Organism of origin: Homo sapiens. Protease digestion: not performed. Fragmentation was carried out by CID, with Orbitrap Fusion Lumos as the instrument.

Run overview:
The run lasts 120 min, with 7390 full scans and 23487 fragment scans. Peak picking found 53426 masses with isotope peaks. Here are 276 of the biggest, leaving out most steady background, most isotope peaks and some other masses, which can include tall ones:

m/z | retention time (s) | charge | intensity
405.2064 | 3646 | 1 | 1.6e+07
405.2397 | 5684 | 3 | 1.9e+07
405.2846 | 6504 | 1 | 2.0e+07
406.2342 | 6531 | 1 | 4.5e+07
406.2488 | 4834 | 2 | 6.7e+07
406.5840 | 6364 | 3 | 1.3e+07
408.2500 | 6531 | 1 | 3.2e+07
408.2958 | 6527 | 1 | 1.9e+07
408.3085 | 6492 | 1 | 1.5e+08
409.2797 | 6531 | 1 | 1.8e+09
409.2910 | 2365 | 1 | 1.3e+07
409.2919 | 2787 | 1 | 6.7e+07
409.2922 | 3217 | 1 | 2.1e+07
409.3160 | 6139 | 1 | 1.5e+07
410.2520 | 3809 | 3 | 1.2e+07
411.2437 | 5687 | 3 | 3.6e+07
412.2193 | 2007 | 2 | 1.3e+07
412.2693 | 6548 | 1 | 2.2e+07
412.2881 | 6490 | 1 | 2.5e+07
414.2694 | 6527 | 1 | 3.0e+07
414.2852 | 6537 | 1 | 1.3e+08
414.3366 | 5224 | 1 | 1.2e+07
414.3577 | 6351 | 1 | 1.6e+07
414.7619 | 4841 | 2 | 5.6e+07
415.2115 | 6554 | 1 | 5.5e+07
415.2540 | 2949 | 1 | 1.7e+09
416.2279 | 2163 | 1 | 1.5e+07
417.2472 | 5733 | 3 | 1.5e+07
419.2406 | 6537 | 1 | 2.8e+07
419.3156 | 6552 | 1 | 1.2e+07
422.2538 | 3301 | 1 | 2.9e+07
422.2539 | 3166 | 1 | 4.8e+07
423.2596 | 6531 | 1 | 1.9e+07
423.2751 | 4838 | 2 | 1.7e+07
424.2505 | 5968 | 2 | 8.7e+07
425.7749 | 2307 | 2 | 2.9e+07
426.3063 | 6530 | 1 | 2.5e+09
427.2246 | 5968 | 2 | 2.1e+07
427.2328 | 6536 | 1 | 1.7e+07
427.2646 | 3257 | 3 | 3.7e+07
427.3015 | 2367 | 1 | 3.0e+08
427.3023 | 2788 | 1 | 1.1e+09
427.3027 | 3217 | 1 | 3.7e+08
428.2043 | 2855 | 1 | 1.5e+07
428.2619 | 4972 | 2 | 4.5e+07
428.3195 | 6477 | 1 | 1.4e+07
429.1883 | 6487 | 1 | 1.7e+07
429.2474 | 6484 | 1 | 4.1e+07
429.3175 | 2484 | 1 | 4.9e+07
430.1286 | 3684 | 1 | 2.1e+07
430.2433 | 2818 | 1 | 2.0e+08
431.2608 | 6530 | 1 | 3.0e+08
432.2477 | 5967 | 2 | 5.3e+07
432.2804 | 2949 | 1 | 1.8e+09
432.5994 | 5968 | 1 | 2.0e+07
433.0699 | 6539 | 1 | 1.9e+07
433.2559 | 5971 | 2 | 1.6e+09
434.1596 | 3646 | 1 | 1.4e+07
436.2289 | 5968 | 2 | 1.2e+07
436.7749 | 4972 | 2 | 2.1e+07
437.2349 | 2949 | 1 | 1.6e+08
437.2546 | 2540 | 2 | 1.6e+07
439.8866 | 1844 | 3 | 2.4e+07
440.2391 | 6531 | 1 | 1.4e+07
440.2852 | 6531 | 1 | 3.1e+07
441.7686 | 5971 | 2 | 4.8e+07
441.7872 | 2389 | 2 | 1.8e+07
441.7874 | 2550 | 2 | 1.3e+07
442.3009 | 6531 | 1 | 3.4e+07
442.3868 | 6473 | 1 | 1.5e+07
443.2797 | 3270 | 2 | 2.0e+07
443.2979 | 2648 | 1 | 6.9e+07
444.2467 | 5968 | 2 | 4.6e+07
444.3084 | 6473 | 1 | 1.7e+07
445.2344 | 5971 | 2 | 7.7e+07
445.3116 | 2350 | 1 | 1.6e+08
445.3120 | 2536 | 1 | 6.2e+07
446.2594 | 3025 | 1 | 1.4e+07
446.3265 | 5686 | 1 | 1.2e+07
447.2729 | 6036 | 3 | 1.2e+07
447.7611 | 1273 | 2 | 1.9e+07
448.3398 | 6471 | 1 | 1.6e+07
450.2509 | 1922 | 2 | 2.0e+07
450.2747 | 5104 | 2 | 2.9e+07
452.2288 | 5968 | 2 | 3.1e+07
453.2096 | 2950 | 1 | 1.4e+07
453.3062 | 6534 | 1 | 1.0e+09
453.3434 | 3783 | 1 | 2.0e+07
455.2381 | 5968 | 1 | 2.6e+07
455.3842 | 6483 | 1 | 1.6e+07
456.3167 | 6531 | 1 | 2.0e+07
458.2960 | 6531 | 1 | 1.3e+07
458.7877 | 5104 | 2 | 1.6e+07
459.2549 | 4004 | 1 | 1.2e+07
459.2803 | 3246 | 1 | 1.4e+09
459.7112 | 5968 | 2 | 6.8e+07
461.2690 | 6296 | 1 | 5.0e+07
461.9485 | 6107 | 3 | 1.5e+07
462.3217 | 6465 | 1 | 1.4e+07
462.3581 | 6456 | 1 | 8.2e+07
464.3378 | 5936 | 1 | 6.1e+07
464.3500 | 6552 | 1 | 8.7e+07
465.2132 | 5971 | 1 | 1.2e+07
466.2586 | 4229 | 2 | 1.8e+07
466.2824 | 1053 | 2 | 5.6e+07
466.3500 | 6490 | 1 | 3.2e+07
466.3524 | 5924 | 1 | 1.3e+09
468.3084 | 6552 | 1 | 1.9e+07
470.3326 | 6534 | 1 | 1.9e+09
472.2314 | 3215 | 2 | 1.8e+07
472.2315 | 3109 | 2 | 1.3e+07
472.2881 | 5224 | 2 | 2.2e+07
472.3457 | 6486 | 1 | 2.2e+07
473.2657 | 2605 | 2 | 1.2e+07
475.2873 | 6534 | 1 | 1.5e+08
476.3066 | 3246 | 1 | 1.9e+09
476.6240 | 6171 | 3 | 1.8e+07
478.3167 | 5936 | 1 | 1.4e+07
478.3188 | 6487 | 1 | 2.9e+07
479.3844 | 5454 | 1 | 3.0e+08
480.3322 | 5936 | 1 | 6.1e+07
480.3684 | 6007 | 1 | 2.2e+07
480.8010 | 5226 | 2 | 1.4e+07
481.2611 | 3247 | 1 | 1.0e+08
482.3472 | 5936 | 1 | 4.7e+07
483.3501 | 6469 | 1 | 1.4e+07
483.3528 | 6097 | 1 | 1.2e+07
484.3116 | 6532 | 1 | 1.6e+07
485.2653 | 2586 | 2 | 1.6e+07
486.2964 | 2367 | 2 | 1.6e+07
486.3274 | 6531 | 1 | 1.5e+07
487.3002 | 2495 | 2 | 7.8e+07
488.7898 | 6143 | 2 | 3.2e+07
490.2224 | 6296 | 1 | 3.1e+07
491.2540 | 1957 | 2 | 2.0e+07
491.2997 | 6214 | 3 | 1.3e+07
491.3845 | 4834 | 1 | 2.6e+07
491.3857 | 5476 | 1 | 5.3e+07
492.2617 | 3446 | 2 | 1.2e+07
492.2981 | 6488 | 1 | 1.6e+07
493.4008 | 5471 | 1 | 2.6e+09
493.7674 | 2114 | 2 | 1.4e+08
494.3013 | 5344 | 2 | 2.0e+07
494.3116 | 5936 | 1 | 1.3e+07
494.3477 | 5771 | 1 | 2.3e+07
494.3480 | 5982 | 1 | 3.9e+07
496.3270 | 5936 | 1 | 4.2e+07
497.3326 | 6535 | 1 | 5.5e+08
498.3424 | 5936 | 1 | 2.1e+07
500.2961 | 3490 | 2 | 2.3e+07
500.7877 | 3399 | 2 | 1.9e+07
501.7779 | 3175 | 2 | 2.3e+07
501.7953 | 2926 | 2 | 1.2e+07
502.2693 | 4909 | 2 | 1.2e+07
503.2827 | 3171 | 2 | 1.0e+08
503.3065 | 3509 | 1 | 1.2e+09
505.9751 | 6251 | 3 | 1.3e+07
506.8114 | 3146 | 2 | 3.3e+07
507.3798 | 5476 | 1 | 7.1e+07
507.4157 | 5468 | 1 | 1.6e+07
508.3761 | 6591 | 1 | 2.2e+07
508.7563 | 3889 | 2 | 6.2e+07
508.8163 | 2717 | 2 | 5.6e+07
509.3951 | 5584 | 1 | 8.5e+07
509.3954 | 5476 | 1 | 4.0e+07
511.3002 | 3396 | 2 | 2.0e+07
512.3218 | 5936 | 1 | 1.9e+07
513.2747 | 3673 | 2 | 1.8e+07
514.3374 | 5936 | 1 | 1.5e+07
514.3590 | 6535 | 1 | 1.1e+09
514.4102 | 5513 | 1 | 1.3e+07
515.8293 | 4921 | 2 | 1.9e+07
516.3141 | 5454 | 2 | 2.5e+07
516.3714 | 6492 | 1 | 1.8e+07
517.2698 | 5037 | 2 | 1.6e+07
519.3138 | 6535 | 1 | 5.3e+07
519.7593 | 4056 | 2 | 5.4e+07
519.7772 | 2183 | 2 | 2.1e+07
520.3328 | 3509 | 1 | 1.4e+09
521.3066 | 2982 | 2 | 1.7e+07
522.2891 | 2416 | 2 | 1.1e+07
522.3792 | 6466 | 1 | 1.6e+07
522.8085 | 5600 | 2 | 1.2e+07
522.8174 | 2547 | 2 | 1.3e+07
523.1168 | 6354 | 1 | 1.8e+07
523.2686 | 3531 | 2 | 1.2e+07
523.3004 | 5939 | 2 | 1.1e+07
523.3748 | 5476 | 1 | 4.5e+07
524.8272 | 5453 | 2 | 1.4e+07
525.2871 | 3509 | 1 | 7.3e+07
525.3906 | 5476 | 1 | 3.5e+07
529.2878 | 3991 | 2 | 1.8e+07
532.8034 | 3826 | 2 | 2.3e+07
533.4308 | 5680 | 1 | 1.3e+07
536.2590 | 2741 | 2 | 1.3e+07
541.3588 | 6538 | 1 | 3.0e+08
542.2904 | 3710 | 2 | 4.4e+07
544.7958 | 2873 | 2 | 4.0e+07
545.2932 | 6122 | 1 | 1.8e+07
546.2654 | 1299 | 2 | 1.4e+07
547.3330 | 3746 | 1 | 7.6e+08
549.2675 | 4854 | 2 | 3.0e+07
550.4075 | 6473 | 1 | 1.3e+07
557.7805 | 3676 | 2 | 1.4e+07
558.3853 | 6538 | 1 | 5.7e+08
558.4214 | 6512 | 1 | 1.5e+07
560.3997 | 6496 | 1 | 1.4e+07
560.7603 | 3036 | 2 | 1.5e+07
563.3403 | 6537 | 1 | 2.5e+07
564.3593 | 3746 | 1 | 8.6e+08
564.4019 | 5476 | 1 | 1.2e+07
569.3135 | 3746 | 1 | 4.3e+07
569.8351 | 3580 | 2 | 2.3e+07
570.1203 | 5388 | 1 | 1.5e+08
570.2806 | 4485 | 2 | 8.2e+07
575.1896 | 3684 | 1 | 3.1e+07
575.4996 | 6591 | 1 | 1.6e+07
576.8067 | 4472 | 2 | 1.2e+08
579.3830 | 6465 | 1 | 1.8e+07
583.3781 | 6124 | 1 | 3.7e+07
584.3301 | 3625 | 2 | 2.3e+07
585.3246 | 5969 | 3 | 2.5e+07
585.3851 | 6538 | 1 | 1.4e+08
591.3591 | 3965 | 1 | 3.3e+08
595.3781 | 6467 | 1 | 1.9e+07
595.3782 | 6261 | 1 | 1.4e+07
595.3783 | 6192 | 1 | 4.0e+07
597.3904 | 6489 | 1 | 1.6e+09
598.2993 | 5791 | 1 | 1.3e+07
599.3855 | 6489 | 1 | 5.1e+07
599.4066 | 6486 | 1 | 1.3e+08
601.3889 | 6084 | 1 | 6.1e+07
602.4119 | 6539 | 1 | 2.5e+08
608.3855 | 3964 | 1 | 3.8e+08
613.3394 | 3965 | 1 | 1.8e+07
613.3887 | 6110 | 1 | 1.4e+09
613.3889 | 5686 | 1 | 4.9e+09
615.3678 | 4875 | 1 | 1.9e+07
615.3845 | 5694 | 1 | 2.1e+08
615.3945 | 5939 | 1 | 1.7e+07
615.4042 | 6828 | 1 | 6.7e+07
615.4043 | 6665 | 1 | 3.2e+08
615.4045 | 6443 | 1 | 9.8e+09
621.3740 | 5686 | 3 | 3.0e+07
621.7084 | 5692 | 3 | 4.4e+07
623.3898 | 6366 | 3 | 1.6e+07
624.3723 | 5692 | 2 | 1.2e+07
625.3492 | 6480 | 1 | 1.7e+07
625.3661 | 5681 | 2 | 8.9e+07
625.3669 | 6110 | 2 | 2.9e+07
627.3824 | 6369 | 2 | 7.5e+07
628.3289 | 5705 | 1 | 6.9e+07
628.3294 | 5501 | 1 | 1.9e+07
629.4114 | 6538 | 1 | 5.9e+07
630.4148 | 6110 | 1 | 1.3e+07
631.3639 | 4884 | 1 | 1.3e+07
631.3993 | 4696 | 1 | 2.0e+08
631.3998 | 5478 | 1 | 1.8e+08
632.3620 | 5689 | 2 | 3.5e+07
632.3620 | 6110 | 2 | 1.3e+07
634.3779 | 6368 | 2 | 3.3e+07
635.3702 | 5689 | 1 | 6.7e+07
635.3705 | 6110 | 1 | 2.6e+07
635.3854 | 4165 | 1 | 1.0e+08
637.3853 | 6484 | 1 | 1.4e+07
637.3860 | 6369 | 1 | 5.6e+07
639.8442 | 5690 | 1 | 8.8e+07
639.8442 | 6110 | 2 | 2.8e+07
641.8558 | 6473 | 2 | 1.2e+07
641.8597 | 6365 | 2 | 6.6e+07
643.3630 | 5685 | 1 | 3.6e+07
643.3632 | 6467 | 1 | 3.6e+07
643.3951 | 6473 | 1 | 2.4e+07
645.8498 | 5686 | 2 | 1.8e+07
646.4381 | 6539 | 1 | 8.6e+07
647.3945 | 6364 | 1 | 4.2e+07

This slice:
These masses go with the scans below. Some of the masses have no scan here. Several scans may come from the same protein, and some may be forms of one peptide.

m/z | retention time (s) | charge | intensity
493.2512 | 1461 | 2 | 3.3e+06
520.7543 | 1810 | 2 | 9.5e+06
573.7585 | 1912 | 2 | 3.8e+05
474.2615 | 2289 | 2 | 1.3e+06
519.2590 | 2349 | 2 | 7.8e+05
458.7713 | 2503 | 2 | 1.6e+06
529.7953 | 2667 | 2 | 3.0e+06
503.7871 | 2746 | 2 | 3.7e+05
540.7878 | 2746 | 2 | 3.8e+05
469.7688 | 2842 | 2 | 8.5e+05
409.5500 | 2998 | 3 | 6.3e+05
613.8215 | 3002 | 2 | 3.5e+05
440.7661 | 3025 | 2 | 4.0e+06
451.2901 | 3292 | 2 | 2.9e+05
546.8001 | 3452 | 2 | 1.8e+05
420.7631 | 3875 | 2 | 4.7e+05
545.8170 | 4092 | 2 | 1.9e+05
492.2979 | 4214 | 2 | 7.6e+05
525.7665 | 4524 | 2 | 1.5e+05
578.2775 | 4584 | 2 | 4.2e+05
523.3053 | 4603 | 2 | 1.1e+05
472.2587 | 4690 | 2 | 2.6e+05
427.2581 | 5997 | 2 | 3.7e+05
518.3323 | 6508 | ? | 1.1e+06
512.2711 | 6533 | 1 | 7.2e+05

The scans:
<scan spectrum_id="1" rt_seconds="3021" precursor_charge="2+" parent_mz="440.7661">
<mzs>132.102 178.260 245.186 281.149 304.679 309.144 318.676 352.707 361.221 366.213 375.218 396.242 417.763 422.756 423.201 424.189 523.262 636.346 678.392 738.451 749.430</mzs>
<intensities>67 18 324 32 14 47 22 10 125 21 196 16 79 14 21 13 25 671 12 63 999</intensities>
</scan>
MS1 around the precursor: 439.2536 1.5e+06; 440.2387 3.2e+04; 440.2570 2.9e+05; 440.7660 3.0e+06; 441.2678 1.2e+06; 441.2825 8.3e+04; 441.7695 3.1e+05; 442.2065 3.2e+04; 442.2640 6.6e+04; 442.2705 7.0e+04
Best candidate: AAGSHVIIL
Estimated confidence: 0.99
Fragment annotation:
132.10,y1+
245.19,y2+
318.68,b7++
366.21,b8-H2O++
375.22,b8++
396.24,y8-H2O++
424.19,b5+
523.26,b6+
636.35,b7+
738.45,y7+
749.43,b8+

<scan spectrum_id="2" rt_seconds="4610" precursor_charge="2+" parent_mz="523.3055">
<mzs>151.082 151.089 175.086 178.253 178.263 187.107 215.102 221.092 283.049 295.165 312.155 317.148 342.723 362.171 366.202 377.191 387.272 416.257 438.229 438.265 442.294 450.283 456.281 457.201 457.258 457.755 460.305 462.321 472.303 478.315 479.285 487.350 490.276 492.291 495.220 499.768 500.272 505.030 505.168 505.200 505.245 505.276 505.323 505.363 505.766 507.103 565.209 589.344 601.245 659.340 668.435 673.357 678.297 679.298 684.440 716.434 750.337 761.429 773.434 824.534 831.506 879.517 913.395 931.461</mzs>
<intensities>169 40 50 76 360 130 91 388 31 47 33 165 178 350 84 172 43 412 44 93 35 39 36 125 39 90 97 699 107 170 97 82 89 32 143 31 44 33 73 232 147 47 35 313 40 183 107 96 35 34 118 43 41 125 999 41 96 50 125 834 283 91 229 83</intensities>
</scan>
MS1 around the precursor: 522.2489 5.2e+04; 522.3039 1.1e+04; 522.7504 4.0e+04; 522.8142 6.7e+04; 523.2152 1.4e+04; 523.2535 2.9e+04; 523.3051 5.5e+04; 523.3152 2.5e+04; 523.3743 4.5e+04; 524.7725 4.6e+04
Best candidate: DVFPTVVRL
Estimated confidence: 0.95
Fragment annotation:
187.11,a2+
215.10,b2+
342.72,y6++
362.17,b3+
387.27,y3+
416.26,y7++
457.76,b8++
659.34,b6+
684.44,y6+
831.51,y7+

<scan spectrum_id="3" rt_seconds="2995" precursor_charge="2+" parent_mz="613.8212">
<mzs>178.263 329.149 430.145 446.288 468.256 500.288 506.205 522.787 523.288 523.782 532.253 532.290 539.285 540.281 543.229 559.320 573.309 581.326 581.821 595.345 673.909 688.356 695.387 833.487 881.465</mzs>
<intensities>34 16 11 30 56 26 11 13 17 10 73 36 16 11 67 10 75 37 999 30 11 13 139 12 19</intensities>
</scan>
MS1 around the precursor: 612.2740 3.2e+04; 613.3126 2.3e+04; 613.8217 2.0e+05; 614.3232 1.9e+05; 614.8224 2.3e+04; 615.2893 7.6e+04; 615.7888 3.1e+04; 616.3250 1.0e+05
Best candidate: RLM(+15.99)DRPIFY
Estimated confidence: 0.99
Fragment annotation:
329.15,y2+
468.26,b4-CH4SO+
523.29,b8++
532.25,b4+
539.29,y4+
581.82,p-CH4SO++
688.36,b5+
695.39,y5+
881.47,b7-NH3+

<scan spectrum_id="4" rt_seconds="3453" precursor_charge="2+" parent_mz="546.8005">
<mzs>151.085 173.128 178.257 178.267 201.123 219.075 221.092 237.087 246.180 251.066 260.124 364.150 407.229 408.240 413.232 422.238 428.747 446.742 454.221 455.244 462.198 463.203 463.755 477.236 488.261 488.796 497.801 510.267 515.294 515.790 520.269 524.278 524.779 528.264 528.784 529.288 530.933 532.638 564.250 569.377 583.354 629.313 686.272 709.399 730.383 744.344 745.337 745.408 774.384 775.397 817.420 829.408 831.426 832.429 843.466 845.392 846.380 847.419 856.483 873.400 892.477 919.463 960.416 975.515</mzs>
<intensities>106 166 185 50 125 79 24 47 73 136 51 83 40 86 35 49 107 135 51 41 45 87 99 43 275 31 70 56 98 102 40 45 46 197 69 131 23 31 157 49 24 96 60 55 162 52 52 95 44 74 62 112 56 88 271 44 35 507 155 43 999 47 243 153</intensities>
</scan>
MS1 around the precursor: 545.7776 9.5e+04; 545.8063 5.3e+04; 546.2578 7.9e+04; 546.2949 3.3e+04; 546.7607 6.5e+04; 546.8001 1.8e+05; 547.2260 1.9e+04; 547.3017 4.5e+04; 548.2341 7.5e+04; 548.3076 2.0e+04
Best candidate: TVFEEQIKV
Estimated confidence: 0.99
Fragment annotation:
173.13,a2+
201.12,b2+
246.18,y2+
446.74,y7++
477.24,b4+
488.26,b8++
745.41,y6+
829.41,b7-H2O+
847.42,b7+
892.48,y7+
975.52,b8+
Another precursor seems to contribute: ETSPITDTDL (2+, m/z 546.26): y4+ 463.20, b5+ 528.26, y5+ 564.25, b6+ 629.31, b7+ 744.34, y7+ 774.38, b8+ 845.39, b9+ 960.42

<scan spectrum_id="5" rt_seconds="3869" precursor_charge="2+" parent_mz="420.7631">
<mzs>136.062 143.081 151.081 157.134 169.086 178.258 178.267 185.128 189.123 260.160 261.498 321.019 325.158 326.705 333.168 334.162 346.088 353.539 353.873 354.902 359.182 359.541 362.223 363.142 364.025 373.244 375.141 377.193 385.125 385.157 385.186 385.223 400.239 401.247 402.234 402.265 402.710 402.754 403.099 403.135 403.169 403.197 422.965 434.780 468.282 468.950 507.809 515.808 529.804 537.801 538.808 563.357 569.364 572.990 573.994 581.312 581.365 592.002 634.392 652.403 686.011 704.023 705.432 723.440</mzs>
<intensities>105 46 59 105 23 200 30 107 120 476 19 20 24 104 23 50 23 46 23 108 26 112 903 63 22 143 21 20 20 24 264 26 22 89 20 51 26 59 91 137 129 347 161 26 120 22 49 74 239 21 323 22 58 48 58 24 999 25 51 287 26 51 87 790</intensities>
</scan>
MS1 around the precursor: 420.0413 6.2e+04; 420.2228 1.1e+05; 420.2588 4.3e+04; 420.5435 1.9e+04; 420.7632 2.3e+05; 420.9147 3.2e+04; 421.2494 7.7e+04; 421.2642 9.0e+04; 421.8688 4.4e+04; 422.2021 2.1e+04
Best candidate: IASPVIAAV
Estimated confidence: 0.98
Fragment annotation:
143.08,internal AA
157.13,a2+
185.13,b2+
189.12,y2+
260.16,y3+
373.24,y4+
468.28,b5+
563.36,b6-H2O+
569.36,y6+
581.37,b6+
634.39,b7-H2O+
652.40,b7+
705.43,b8-H2O+
723.44,b8+

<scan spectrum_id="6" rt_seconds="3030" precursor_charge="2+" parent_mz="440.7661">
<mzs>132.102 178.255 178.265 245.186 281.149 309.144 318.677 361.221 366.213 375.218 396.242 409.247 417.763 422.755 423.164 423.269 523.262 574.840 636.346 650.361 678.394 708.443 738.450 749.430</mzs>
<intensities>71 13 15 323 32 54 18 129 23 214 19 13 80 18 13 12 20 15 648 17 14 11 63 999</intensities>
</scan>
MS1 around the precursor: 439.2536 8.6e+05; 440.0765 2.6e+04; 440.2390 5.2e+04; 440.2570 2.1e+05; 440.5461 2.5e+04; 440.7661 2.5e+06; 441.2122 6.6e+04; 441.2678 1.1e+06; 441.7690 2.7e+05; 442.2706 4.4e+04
Same precursor as scan 1 and at about the same time. Shared peaks include that scan's b6+, b7+, b7++, b8+, b8++, y1+, y2+ and y7+.
Best candidate: AAGSHVIIL
Estimated confidence: 0.98
Fragment annotation:
132.10,y1+
245.19,y2+
318.68,b7++
366.21,b8-H2O++
375.22,b8++
396.24,y8-H2O++
523.26,b6+
636.35,b7+
738.45,y7+
749.43,b8+

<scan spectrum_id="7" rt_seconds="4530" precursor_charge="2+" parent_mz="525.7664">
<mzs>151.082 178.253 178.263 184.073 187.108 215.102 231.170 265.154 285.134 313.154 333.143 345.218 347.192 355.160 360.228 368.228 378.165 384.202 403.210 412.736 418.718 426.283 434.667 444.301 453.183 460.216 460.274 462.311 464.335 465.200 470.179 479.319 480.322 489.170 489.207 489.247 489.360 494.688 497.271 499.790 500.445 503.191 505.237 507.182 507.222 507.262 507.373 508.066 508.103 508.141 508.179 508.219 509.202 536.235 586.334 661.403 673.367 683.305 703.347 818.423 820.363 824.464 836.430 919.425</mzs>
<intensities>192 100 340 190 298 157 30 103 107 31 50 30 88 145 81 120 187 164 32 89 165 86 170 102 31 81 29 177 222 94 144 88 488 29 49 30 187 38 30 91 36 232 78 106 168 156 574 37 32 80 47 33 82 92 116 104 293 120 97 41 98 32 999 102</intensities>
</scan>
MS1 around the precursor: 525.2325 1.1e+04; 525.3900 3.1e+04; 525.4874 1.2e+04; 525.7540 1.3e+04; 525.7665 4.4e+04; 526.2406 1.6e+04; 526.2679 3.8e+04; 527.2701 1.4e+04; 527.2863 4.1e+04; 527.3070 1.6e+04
Best candidate: DVYSAFHVL
Estimated confidence: 0.99
Fragment annotation:
187.11,a2+
215.10,b2+
231.17,y2+
368.23,y3+
378.17,b3+
384.20,internal FHV
418.72,y7++
460.22,b8++
465.20,b4+
536.24,b5+
586.33,y5+
673.37,y6+
683.31,b6+
818.42,y7-H2O+
820.36,b7+
836.43,y7+
919.43,b8+

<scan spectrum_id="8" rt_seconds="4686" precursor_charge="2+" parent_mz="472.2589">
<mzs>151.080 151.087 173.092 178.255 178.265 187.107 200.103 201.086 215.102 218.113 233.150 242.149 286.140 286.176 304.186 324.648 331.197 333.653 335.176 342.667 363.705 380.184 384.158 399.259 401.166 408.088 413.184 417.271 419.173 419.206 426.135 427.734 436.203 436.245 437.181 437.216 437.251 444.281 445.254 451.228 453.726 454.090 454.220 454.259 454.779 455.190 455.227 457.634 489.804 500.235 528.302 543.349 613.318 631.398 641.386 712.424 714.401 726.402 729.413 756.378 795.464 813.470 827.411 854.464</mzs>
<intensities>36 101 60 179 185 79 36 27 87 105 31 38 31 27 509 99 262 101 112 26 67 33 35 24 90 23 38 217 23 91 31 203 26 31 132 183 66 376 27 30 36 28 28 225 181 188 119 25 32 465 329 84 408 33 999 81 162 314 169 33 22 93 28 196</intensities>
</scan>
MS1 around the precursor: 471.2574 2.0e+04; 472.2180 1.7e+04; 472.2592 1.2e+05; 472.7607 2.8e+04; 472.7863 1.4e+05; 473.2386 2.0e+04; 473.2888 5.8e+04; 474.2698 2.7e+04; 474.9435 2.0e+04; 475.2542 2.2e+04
Best candidate: DVADVLLQA
Estimated confidence: 0.99
Fragment annotation:
187.11,a2+
200.10,y2-H2O+
201.09,y2-NH3+
215.10,b2+
218.11,y2+
286.14,b3+
331.20,y3+
401.17,b4+
444.28,y4+
500.24,b5+
543.35,y5+
613.32,b6+
726.40,b7+
729.41,y7+
854.46,b8+

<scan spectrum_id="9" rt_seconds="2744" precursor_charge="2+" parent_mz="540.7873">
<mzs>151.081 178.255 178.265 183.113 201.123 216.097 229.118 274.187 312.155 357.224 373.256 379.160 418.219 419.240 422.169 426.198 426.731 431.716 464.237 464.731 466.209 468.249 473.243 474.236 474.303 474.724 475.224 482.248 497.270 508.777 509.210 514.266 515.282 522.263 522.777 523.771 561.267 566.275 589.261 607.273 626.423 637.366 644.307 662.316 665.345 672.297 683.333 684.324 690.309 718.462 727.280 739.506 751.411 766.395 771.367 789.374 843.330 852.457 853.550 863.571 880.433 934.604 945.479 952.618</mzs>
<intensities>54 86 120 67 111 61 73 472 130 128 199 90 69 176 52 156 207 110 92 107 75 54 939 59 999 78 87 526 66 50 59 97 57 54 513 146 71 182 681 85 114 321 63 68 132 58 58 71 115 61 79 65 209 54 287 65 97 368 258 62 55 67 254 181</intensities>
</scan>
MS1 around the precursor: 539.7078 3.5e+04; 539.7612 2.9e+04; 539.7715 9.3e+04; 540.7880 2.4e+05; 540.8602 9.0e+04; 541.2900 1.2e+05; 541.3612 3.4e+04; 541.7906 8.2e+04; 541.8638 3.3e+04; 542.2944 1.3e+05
Best candidate: EVTNYTVRV
Estimated confidence: 0.99
Fragment annotation:
201.12,a2+
216.10,internal TN
229.12,b2+
274.19,y2+
312.16,b3-H2O+
357.22,internal TVR
373.26,y3+
379.16,internal TNY
418.22,y7-NH3++
426.20,b4-H2O+
426.73,y7++
473.24,b8-H2O++
474.30,y4+
482.25,b8++
589.26,b5-H2O+
607.27,b5+
637.37,y5+
690.31,b6-H2O+
751.41,y6+
789.37,b7-H2O+
852.46,y7+
945.48,b8-H2O+
Another precursor seems to contribute: KVNIVPVIAK (2+, m/z 540.86): y6+ 626.42, y7+ 739.51, y8+ 853.55, b8+ 863.57, b9+ 934.60, y9+ 952.62

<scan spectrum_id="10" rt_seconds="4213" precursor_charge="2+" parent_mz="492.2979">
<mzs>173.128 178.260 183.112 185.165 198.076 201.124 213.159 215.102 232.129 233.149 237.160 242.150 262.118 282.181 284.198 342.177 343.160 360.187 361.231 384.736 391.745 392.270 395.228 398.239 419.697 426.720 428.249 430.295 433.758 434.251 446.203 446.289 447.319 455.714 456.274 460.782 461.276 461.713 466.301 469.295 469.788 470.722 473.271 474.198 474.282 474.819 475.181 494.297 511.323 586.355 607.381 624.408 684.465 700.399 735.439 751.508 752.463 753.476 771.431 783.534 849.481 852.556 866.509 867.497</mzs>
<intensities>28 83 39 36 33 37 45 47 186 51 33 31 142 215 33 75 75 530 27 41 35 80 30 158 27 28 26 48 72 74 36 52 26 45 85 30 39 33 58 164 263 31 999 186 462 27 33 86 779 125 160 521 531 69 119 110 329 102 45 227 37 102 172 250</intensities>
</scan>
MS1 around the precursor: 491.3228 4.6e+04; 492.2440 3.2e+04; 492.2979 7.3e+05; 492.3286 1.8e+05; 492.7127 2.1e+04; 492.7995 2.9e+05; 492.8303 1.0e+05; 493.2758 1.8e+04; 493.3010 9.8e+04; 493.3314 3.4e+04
Best candidate: LVANIIQNV
Estimated confidence: 0.99
Fragment annotation:
185.17,a2+
213.16,b2+
215.10,y2-NH3+
232.13,y2+
242.15,internal IQ
284.20,b3+
342.18,y3-H2O+
343.16,y3-NH3+
360.19,y3+
398.24,b4+
473.27,y4+
494.30,b5-NH3+
511.32,b5+
586.36,y5+
607.38,b6-NH3+
624.41,b6+
700.40,y6+
735.44,b7-NH3+
752.46,b7+
771.43,y7+
849.48,b8-NH3+
866.51,b8+

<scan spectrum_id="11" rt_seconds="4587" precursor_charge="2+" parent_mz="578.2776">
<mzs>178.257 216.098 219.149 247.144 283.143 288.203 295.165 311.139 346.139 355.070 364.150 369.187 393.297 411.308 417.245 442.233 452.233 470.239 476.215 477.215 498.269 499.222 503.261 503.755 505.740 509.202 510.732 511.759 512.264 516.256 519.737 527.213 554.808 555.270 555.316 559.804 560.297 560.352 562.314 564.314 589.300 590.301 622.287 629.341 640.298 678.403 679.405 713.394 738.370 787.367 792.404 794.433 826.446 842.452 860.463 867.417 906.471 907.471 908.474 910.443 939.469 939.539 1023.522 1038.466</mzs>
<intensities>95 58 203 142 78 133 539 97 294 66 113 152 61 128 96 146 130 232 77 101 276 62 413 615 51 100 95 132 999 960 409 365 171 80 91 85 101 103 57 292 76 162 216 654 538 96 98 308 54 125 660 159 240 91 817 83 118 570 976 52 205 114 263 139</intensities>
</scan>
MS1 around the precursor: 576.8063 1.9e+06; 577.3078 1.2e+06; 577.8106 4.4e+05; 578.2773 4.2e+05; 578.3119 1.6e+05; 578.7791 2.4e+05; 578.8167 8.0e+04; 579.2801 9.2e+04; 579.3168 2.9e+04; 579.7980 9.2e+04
Best candidate: DTFYIFNHV
Estimated confidence: 0.99
Fragment annotation:
346.14,b3-H2O+
364.15,b3+
369.19,y3+
470.24,y7++
499.22,a4+
509.20,b4-H2O+
510.73,b8-H2O++
511.76,y8-H2O++
512.26,internal IFNH
516.26,y4+
519.74,b8++
527.21,b4+
622.29,b5-H2O+
629.34,y5+
640.30,b5+
787.37,b6+
792.40,y6+
939.47,y7+
1038.47,b8+
Another precursor seems to contribute: FVNDIFERI (2+, m/z 576.81): b2+ 247.14, y2+ 288.20, y3+ 417.25, b4+ 476.22, y4+ 564.31, b5+ 589.30, y7+ 906.47

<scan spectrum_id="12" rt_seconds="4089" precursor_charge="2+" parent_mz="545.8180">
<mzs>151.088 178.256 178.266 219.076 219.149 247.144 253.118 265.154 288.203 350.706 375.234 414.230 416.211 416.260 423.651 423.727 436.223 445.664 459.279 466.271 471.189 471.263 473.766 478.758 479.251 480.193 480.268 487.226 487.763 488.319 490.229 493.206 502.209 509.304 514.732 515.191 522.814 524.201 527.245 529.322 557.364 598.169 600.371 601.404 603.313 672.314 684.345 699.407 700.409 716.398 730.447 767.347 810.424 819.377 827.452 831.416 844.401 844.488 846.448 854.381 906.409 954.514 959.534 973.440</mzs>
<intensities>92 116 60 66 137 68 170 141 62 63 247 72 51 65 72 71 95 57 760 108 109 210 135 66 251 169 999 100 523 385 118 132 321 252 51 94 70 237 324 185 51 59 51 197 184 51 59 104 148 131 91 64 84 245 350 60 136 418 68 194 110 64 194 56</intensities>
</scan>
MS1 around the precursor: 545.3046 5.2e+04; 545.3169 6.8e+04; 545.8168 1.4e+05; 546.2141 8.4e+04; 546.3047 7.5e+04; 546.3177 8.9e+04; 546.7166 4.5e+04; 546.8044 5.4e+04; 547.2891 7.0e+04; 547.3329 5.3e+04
Best candidate: FVNEIISRI
Estimated confidence: 0.99
Fragment annotation:
219.15,a2+
247.14,b2+
288.20,y2+
375.23,y3+
414.23,y7-NH3++
471.26,b8-H2O++
480.27,b8++
488.32,y4+
490.23,b4+
601.40,y5+
603.31,b5+
716.40,b6+
730.45,y6+
844.49,y7+
959.53,b8+

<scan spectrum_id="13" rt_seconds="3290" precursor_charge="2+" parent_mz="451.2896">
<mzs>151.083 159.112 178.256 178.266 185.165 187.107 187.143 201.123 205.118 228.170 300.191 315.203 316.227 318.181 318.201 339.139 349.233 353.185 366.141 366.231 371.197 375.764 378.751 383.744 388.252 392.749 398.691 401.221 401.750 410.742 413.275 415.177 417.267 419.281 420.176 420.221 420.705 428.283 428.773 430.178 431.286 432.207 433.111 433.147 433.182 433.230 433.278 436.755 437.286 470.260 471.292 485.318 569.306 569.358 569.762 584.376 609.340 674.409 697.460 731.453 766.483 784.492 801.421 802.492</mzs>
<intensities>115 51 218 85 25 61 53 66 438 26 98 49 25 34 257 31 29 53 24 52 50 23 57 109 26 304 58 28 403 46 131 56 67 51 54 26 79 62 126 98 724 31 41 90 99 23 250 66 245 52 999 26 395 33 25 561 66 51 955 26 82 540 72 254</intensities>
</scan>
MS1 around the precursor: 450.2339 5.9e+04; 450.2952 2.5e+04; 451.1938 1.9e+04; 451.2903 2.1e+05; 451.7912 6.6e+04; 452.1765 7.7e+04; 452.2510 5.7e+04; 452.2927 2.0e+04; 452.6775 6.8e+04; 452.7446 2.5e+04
Best candidate: KVSGVILSV
Estimated confidence: 0.99
Fragment annotation:
187.11,y2-H2O+
201.12,internal LS
205.12,y2+
228.17,b2+
300.19,y3-H2O+
315.20,b3+
318.20,y3+
349.23,b7++
383.74,b8-H2O++
392.75,b8++
413.28,y4-H2O+
431.29,y4+
471.29,b5+
584.38,b6+
674.41,y7+
697.46,b7+
766.48,b8-H2O+
784.49,b8+

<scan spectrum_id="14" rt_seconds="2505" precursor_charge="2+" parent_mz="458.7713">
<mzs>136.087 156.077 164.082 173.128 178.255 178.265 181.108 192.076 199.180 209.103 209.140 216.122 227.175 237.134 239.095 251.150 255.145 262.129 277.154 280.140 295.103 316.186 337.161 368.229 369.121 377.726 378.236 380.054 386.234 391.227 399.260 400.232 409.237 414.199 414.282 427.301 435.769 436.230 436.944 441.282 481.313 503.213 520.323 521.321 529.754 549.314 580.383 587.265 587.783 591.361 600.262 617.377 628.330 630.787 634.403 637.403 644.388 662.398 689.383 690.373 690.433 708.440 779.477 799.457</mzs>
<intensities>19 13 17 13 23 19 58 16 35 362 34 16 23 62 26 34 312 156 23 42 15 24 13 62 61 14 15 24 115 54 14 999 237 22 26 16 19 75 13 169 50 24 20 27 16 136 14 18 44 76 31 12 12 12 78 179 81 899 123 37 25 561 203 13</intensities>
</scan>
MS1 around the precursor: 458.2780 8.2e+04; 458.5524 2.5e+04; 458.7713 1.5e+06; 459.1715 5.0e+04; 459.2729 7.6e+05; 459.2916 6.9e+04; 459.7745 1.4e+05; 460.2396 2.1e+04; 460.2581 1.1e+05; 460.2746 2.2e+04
Best candidate: HAAGVLLHV
Estimated confidence: 0.99
Fragment annotation:
181.11,a2+
199.18,internal LL-CO
209.10,b2+
227.18,internal LL
237.13,y2-H2O+
251.15,internal LH
255.15,y2+
262.13,b3-H2O+
280.14,b3+
337.16,b4+
368.23,y3+
391.23,b8-H2O++
400.23,b8++
436.23,b5+
481.31,y4+
521.32,a6+
549.31,b6+
580.38,y5+
634.40,a7+
637.40,y6+
644.39,b7-H2O+
662.40,b7+
708.44,y7+
779.48,y8+
799.46,b8+

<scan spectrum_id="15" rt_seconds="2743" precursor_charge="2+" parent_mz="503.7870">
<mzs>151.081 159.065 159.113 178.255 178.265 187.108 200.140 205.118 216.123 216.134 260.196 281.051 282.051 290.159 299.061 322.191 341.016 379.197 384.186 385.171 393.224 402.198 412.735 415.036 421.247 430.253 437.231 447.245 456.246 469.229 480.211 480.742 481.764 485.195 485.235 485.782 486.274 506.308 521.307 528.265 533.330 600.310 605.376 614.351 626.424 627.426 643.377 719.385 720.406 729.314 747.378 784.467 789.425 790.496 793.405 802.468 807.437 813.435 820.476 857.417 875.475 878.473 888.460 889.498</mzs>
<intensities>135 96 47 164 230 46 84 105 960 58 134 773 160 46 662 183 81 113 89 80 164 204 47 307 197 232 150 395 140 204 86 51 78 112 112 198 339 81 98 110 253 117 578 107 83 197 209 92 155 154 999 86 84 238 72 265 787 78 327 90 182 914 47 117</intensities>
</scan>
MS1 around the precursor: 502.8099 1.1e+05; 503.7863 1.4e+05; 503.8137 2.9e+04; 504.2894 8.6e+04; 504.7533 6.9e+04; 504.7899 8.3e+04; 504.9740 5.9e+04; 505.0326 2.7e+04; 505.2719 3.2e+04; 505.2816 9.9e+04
Best candidate: KASDVLARF
Estimated confidence: 0.99
Fragment annotation:
200.14,b2+
322.19,y2+
384.19,b4-H2O+
385.17,b4-NH3+
393.22,y3+
402.20,b4+
412.74,b8-NH3++
421.25,b8++
506.31,y4+
605.38,y5+
614.35,b6+
720.41,y6+
789.43,y7-H2O+
807.44,y7+
878.47,y8+

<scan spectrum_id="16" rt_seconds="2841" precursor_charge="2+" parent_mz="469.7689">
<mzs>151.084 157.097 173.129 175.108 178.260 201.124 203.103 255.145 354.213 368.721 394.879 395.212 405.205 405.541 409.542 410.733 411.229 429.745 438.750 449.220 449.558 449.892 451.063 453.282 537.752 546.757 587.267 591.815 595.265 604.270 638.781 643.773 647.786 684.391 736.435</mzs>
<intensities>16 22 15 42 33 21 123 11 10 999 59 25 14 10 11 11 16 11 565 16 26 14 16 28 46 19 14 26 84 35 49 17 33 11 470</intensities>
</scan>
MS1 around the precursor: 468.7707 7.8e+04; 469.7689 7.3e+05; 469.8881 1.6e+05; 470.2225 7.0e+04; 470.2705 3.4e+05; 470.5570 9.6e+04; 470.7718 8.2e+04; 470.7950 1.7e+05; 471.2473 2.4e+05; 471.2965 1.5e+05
Best candidate: TTPSVVVHV
Estimated confidence: 0.99
Fragment annotation:
175.11,a2+
203.10,b2+
255.15,y2+
354.21,y3+
368.72,y7++
411.23,b8++
453.28,y4+
684.39,b7+
736.44,y7+

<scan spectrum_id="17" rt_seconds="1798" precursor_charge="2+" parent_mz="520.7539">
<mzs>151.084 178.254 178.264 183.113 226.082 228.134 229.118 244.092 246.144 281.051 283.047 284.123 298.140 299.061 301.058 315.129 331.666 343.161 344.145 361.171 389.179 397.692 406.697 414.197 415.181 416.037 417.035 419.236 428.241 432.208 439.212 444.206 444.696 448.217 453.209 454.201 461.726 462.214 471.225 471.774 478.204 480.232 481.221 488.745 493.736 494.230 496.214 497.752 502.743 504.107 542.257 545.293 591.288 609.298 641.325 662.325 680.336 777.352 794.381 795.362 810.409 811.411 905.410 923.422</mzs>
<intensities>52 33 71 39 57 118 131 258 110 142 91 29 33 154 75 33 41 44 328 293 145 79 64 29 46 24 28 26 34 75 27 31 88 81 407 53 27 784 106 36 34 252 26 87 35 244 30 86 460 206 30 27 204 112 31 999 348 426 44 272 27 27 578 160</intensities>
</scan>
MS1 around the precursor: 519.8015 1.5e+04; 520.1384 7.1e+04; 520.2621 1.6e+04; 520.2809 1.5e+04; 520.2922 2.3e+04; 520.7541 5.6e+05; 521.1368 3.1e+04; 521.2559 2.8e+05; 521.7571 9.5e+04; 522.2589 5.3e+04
Best candidate: ETQHIADQV
Estimated confidence: 0.99
Fragment annotation:
228.13,y2-H2O+
229.12,y2-NH3+
244.09,internal DQ
246.14,y2+
315.13,internal ADQ
331.67,b6-H2O++
343.16,y3-H2O+
344.15,y3-NH3+
361.17,y3+
389.18,b7-H2O++
414.20,y4-H2O+
415.18,y4-NH3+
432.21,y4+
453.21,b8-H2O++
462.21,b8++
478.20,b4-H2O+
496.21,b4+
545.29,y5+
591.29,b5-H2O+
609.30,b5+
662.33,b6-H2O+
680.34,b6+
777.35,b7-H2O+
795.36,b7+
810.41,y7+
811.41,y7+ isotope
905.41,b8-H2O+
923.42,b8+

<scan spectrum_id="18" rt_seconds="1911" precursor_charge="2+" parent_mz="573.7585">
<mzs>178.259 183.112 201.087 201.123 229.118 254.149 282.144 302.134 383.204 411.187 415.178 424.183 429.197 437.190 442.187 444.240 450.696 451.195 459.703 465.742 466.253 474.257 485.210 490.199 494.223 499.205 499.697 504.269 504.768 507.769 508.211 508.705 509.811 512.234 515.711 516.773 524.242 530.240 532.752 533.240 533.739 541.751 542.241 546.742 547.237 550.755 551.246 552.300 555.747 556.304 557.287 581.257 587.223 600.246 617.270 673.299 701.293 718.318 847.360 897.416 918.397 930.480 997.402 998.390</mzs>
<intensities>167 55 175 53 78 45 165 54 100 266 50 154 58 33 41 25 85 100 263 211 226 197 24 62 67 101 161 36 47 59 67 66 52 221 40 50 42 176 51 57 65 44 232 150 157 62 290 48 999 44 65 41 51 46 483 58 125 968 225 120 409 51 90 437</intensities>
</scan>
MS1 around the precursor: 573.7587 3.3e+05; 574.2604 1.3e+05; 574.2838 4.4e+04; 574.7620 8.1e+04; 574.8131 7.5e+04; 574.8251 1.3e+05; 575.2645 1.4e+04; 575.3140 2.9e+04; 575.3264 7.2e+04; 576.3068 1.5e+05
Best candidate: EVAETSM(+15.99)HNL
Estimated confidence: 0.99
Fragment annotation:
201.09,internal AE
201.12,a2+
229.12,b2+
282.14,b3-H2O+
302.13,internal AET
383.20,y3+
411.19,b4-H2O+
415.18,y7-H2O++
424.18,y7++
429.20,b4+
442.19,b8-H2O++
450.70,y8-H2O++
459.70,y8++
499.21,b9-H2O++
499.70,b9-NH3++
508.21,b9++
512.23,b5-H2O+
530.24,b5+
600.25,y5-NH3+
701.29,y6-NH3+
718.32,y6+
847.36,y7+
918.40,y8+
997.40,b9-H2O+
998.39,b9-NH3+

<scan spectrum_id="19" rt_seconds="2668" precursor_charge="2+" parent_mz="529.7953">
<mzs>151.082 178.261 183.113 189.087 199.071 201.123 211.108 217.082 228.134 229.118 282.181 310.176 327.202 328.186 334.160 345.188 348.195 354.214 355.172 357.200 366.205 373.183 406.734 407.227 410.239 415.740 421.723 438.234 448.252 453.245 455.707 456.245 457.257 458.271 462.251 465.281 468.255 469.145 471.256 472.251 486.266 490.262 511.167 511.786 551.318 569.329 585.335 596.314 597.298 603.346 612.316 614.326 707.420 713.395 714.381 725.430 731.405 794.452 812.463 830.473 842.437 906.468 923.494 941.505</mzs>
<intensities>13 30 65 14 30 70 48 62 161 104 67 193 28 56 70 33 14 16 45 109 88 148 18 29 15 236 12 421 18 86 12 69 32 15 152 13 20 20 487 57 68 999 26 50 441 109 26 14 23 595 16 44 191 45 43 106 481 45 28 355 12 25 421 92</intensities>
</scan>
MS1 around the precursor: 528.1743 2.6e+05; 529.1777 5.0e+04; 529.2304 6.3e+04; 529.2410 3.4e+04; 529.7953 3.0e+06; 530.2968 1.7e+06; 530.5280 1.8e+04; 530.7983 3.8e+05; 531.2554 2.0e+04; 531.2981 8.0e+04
Best candidate: EVVQIRSEV
Estimated confidence: 0.99
Fragment annotation:
189.09,internal SE-CO
199.07,internal SE-H2O
201.12,a2+
211.11,b2-H2O+
217.08,internal SE
228.13,internal VQ
229.12,b2+
310.18,b3-H2O+
327.20,internal VVQ
328.19,b3+
334.16,y3+
354.21,b6-H2O++
355.17,internal RSE-H2O
357.20,y6-H2O++
366.21,y6++
373.18,internal RSE
406.73,b7++
407.23,y7-NH3++
415.74,y7++
438.23,b4-H2O+
456.25,b4+
462.25,b8-H2O++
471.26,b8++
472.25,y4-H2O+
486.27,internal IRSE
490.26,y4+
551.32,b5-H2O+
569.33,b5+
585.34,y5-H2O+
603.35,y5+
707.42,b6-H2O+
713.40,y6-H2O+
714.38,y6-NH3+
725.43,b6+
731.41,y6+
794.45,b7-H2O+
812.46,b7+
830.47,y7+
923.49,b8-H2O+
941.51,b8+

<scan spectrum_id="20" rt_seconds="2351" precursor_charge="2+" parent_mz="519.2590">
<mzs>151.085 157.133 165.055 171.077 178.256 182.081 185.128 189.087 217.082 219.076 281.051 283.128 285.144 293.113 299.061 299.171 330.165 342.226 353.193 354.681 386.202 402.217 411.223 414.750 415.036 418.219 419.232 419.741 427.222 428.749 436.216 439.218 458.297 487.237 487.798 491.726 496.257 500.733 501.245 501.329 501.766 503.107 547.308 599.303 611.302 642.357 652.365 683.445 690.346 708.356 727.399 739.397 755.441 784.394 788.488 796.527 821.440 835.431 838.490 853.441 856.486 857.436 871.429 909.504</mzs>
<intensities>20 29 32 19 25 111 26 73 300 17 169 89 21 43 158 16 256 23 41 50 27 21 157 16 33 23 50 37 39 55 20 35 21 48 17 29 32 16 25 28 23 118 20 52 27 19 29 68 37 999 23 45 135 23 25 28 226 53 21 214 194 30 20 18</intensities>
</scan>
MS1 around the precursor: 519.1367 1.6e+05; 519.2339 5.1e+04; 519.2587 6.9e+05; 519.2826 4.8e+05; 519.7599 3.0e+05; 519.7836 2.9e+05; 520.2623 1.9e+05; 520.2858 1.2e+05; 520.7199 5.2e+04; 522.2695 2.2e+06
Best candidate: SELPTAKEY
Estimated confidence: 0.99
Fragment annotation:
182.08,y1+
189.09,a2+
217.08,b2+
293.11,y2-H2O+
330.17,b3+
354.68,y6++
402.22,y7-H2O++
411.22,y7++
427.22,b4+
439.22,y3+
599.30,b6+
611.30,y5+
690.35,y6-H2O+
708.36,y6+
727.40,b7+
821.44,y7+
Another precursor seems to contribute: AINSKQLTY (2+, m/z 519.28): b2+ 185.13, y2+ 283.13, b3+ 299.17, b4+ 386.20, b6+ 642.36, y5+ 652.37, y6+ 739.40, b7+ 755.44, y7+ 853.44, b8+ 856.49

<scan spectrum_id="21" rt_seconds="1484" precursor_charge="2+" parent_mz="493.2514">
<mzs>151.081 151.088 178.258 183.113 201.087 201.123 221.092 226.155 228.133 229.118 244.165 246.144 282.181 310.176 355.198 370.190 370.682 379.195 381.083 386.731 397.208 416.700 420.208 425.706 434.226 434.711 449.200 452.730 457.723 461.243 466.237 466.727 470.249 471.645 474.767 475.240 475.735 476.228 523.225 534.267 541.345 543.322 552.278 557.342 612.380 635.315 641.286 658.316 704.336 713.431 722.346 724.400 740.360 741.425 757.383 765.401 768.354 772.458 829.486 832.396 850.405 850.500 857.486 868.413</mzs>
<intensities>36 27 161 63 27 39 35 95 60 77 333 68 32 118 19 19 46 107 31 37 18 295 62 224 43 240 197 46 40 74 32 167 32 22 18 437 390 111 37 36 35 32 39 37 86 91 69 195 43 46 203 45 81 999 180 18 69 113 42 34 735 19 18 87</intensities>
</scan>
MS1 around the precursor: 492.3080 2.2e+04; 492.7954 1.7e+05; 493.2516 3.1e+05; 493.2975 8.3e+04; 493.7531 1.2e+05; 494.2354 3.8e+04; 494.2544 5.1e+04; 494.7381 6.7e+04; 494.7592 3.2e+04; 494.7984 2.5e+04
Best candidate: EVVSHTSQV
Estimated confidence: 0.99
Fragment annotation:
201.12,a2+
228.13,y2-H2O+
229.12,b2+
246.14,y2+
310.18,b3-H2O+
370.19,y7-H2O++
370.68,b7++
379.20,y7++
397.21,b4-H2O+
425.71,b8-H2O++
434.23,y4+
434.71,b8++
534.27,b5-H2O+
552.28,b5+
635.32,b6-H2O+
641.29,y6-NH3+
658.32,y6+
722.35,b7-H2O+
740.36,b7+
757.38,y7+
850.41,b8-H2O+
868.41,b8+

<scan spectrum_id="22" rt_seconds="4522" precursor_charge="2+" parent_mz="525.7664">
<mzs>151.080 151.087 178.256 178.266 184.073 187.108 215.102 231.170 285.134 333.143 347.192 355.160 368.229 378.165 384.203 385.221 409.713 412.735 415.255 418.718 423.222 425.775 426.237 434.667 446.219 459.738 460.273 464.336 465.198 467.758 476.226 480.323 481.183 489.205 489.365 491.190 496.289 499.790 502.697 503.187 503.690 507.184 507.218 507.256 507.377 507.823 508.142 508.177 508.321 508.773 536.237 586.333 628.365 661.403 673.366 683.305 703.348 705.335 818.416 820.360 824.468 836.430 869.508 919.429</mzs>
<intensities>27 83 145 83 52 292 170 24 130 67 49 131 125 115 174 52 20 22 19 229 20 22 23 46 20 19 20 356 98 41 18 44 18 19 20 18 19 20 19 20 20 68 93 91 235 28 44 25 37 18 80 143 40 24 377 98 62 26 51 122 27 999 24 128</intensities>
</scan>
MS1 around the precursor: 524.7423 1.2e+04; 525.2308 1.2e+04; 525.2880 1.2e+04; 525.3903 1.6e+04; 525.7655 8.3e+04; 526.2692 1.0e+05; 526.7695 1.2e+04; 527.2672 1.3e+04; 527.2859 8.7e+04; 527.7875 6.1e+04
The same precursor as scan 7 and at about the same time. Recurring here: that scan's b7+, b8+, y2+, y3+, y5+, y6+, y7+ and y7++.
Best candidate: DVYSAFHVL
Estimated confidence: 0.99
Fragment annotation:
187.11,a2+
215.10,b2+
231.17,y2+
285.13,internal FH
368.23,y3+
378.17,b3+
384.20,internal FHV
409.71,y7-H2O++
418.72,y7++
465.20,b4+
536.24,b5+
586.33,y5+
673.37,y6+
683.31,b6+
818.42,y7-H2O+
820.36,b7+
836.43,y7+
919.43,b8+

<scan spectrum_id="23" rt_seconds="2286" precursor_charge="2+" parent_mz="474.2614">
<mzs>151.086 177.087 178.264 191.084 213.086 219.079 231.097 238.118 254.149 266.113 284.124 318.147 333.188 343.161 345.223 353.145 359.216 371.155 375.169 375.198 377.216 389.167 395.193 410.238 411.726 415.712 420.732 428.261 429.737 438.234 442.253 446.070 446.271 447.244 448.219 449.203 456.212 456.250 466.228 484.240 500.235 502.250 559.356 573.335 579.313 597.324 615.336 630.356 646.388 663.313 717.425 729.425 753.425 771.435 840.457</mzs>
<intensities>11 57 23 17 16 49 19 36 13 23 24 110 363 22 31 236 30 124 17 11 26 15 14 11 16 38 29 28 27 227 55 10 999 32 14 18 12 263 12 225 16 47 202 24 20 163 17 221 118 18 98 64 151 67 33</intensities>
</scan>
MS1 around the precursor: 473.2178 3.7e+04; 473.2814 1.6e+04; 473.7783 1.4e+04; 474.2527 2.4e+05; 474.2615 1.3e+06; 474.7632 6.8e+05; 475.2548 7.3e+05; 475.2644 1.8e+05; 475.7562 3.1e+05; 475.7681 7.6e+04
Best candidate: ETASILRSA
Estimated confidence: 0.99
Fragment annotation:
177.09,y2+
213.09,b2-H2O+
231.10,b2+
284.12,b3-H2O+
333.19,y3+
359.22,y7++
371.16,b4-H2O+
377.22,b7-H2O++
389.17,b4+
420.73,b8-H2O++
428.26,y4-H2O+
429.74,b8++
446.27,y4+
484.24,b5-H2O+
502.25,b5+
559.36,y5+
597.32,b6-H2O+
615.34,b6+
646.39,y6+
717.43,y7+
753.43,b7-H2O+
771.44,b7+
840.46,b8-H2O+

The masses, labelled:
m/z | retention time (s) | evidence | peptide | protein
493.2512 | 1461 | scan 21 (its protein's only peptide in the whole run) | EVVSHTSQV | UEVLD (rests on one peptide)
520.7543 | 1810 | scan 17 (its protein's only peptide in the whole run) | ETQHIADQV | CSTB (rests on one peptide)
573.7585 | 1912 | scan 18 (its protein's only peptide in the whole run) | EVAETSM(+15.99)HNL | SH3GL1 (rests on one peptide)
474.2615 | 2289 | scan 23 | ETASILRSA | MSH2
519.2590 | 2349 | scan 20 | SELPTAKEY | USP7
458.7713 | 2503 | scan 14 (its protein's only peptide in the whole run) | HAAGVLLHV | ZDHHC24 (rests on one peptide)
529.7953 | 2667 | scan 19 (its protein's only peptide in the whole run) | EVVQIRSEV | RAI14 (rests on one peptide)
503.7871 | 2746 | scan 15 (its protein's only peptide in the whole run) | KASDVLARF | ARHGAP18 (rests on one peptide)
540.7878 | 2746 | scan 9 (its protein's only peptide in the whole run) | EVTNYTVRV | IL3RA (rests on one peptide)
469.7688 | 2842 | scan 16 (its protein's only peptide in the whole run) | TTPSVVVHV | RCAN1 (rests on one peptide)
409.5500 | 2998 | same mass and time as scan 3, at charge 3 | RLM(+15.99)DRPIFY | GALNS
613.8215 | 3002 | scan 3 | RLM(+15.99)DRPIFY | GALNS
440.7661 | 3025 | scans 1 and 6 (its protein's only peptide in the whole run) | AAGSHVIIL | APEX2 (rests on one peptide)
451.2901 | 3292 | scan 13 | KVSGVILSV | CLCN7
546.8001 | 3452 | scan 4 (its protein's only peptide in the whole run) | TVFEEQIKV | MYO5A (rests on one peptide)
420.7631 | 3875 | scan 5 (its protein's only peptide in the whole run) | IASPVIAAV | RNF19B (rests on one peptide)
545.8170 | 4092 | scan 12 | FVNEIISRI | MSH2
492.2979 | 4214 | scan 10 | LVANIIQNV | FRYL
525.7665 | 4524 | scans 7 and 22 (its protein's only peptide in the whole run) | DVYSAFHVL | RASL11B (rests on one peptide)
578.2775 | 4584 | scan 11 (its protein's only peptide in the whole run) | DTFYIFNHV | TM9SF2 (rests on one peptide)
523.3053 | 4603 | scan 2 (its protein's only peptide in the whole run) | DVFPTVVRL | ARSL (rests on one peptide)
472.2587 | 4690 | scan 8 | DVADVLLQA | ANKHD1 (or a close relative)
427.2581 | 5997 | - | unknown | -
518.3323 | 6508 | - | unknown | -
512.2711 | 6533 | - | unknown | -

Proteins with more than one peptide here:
- Scans 12 and 23: 2 peptides of DNA mismatch repair protein Msh2 (MSH2, P43246). These scans cover residues 731-739 and 922-930 of its 934 residues.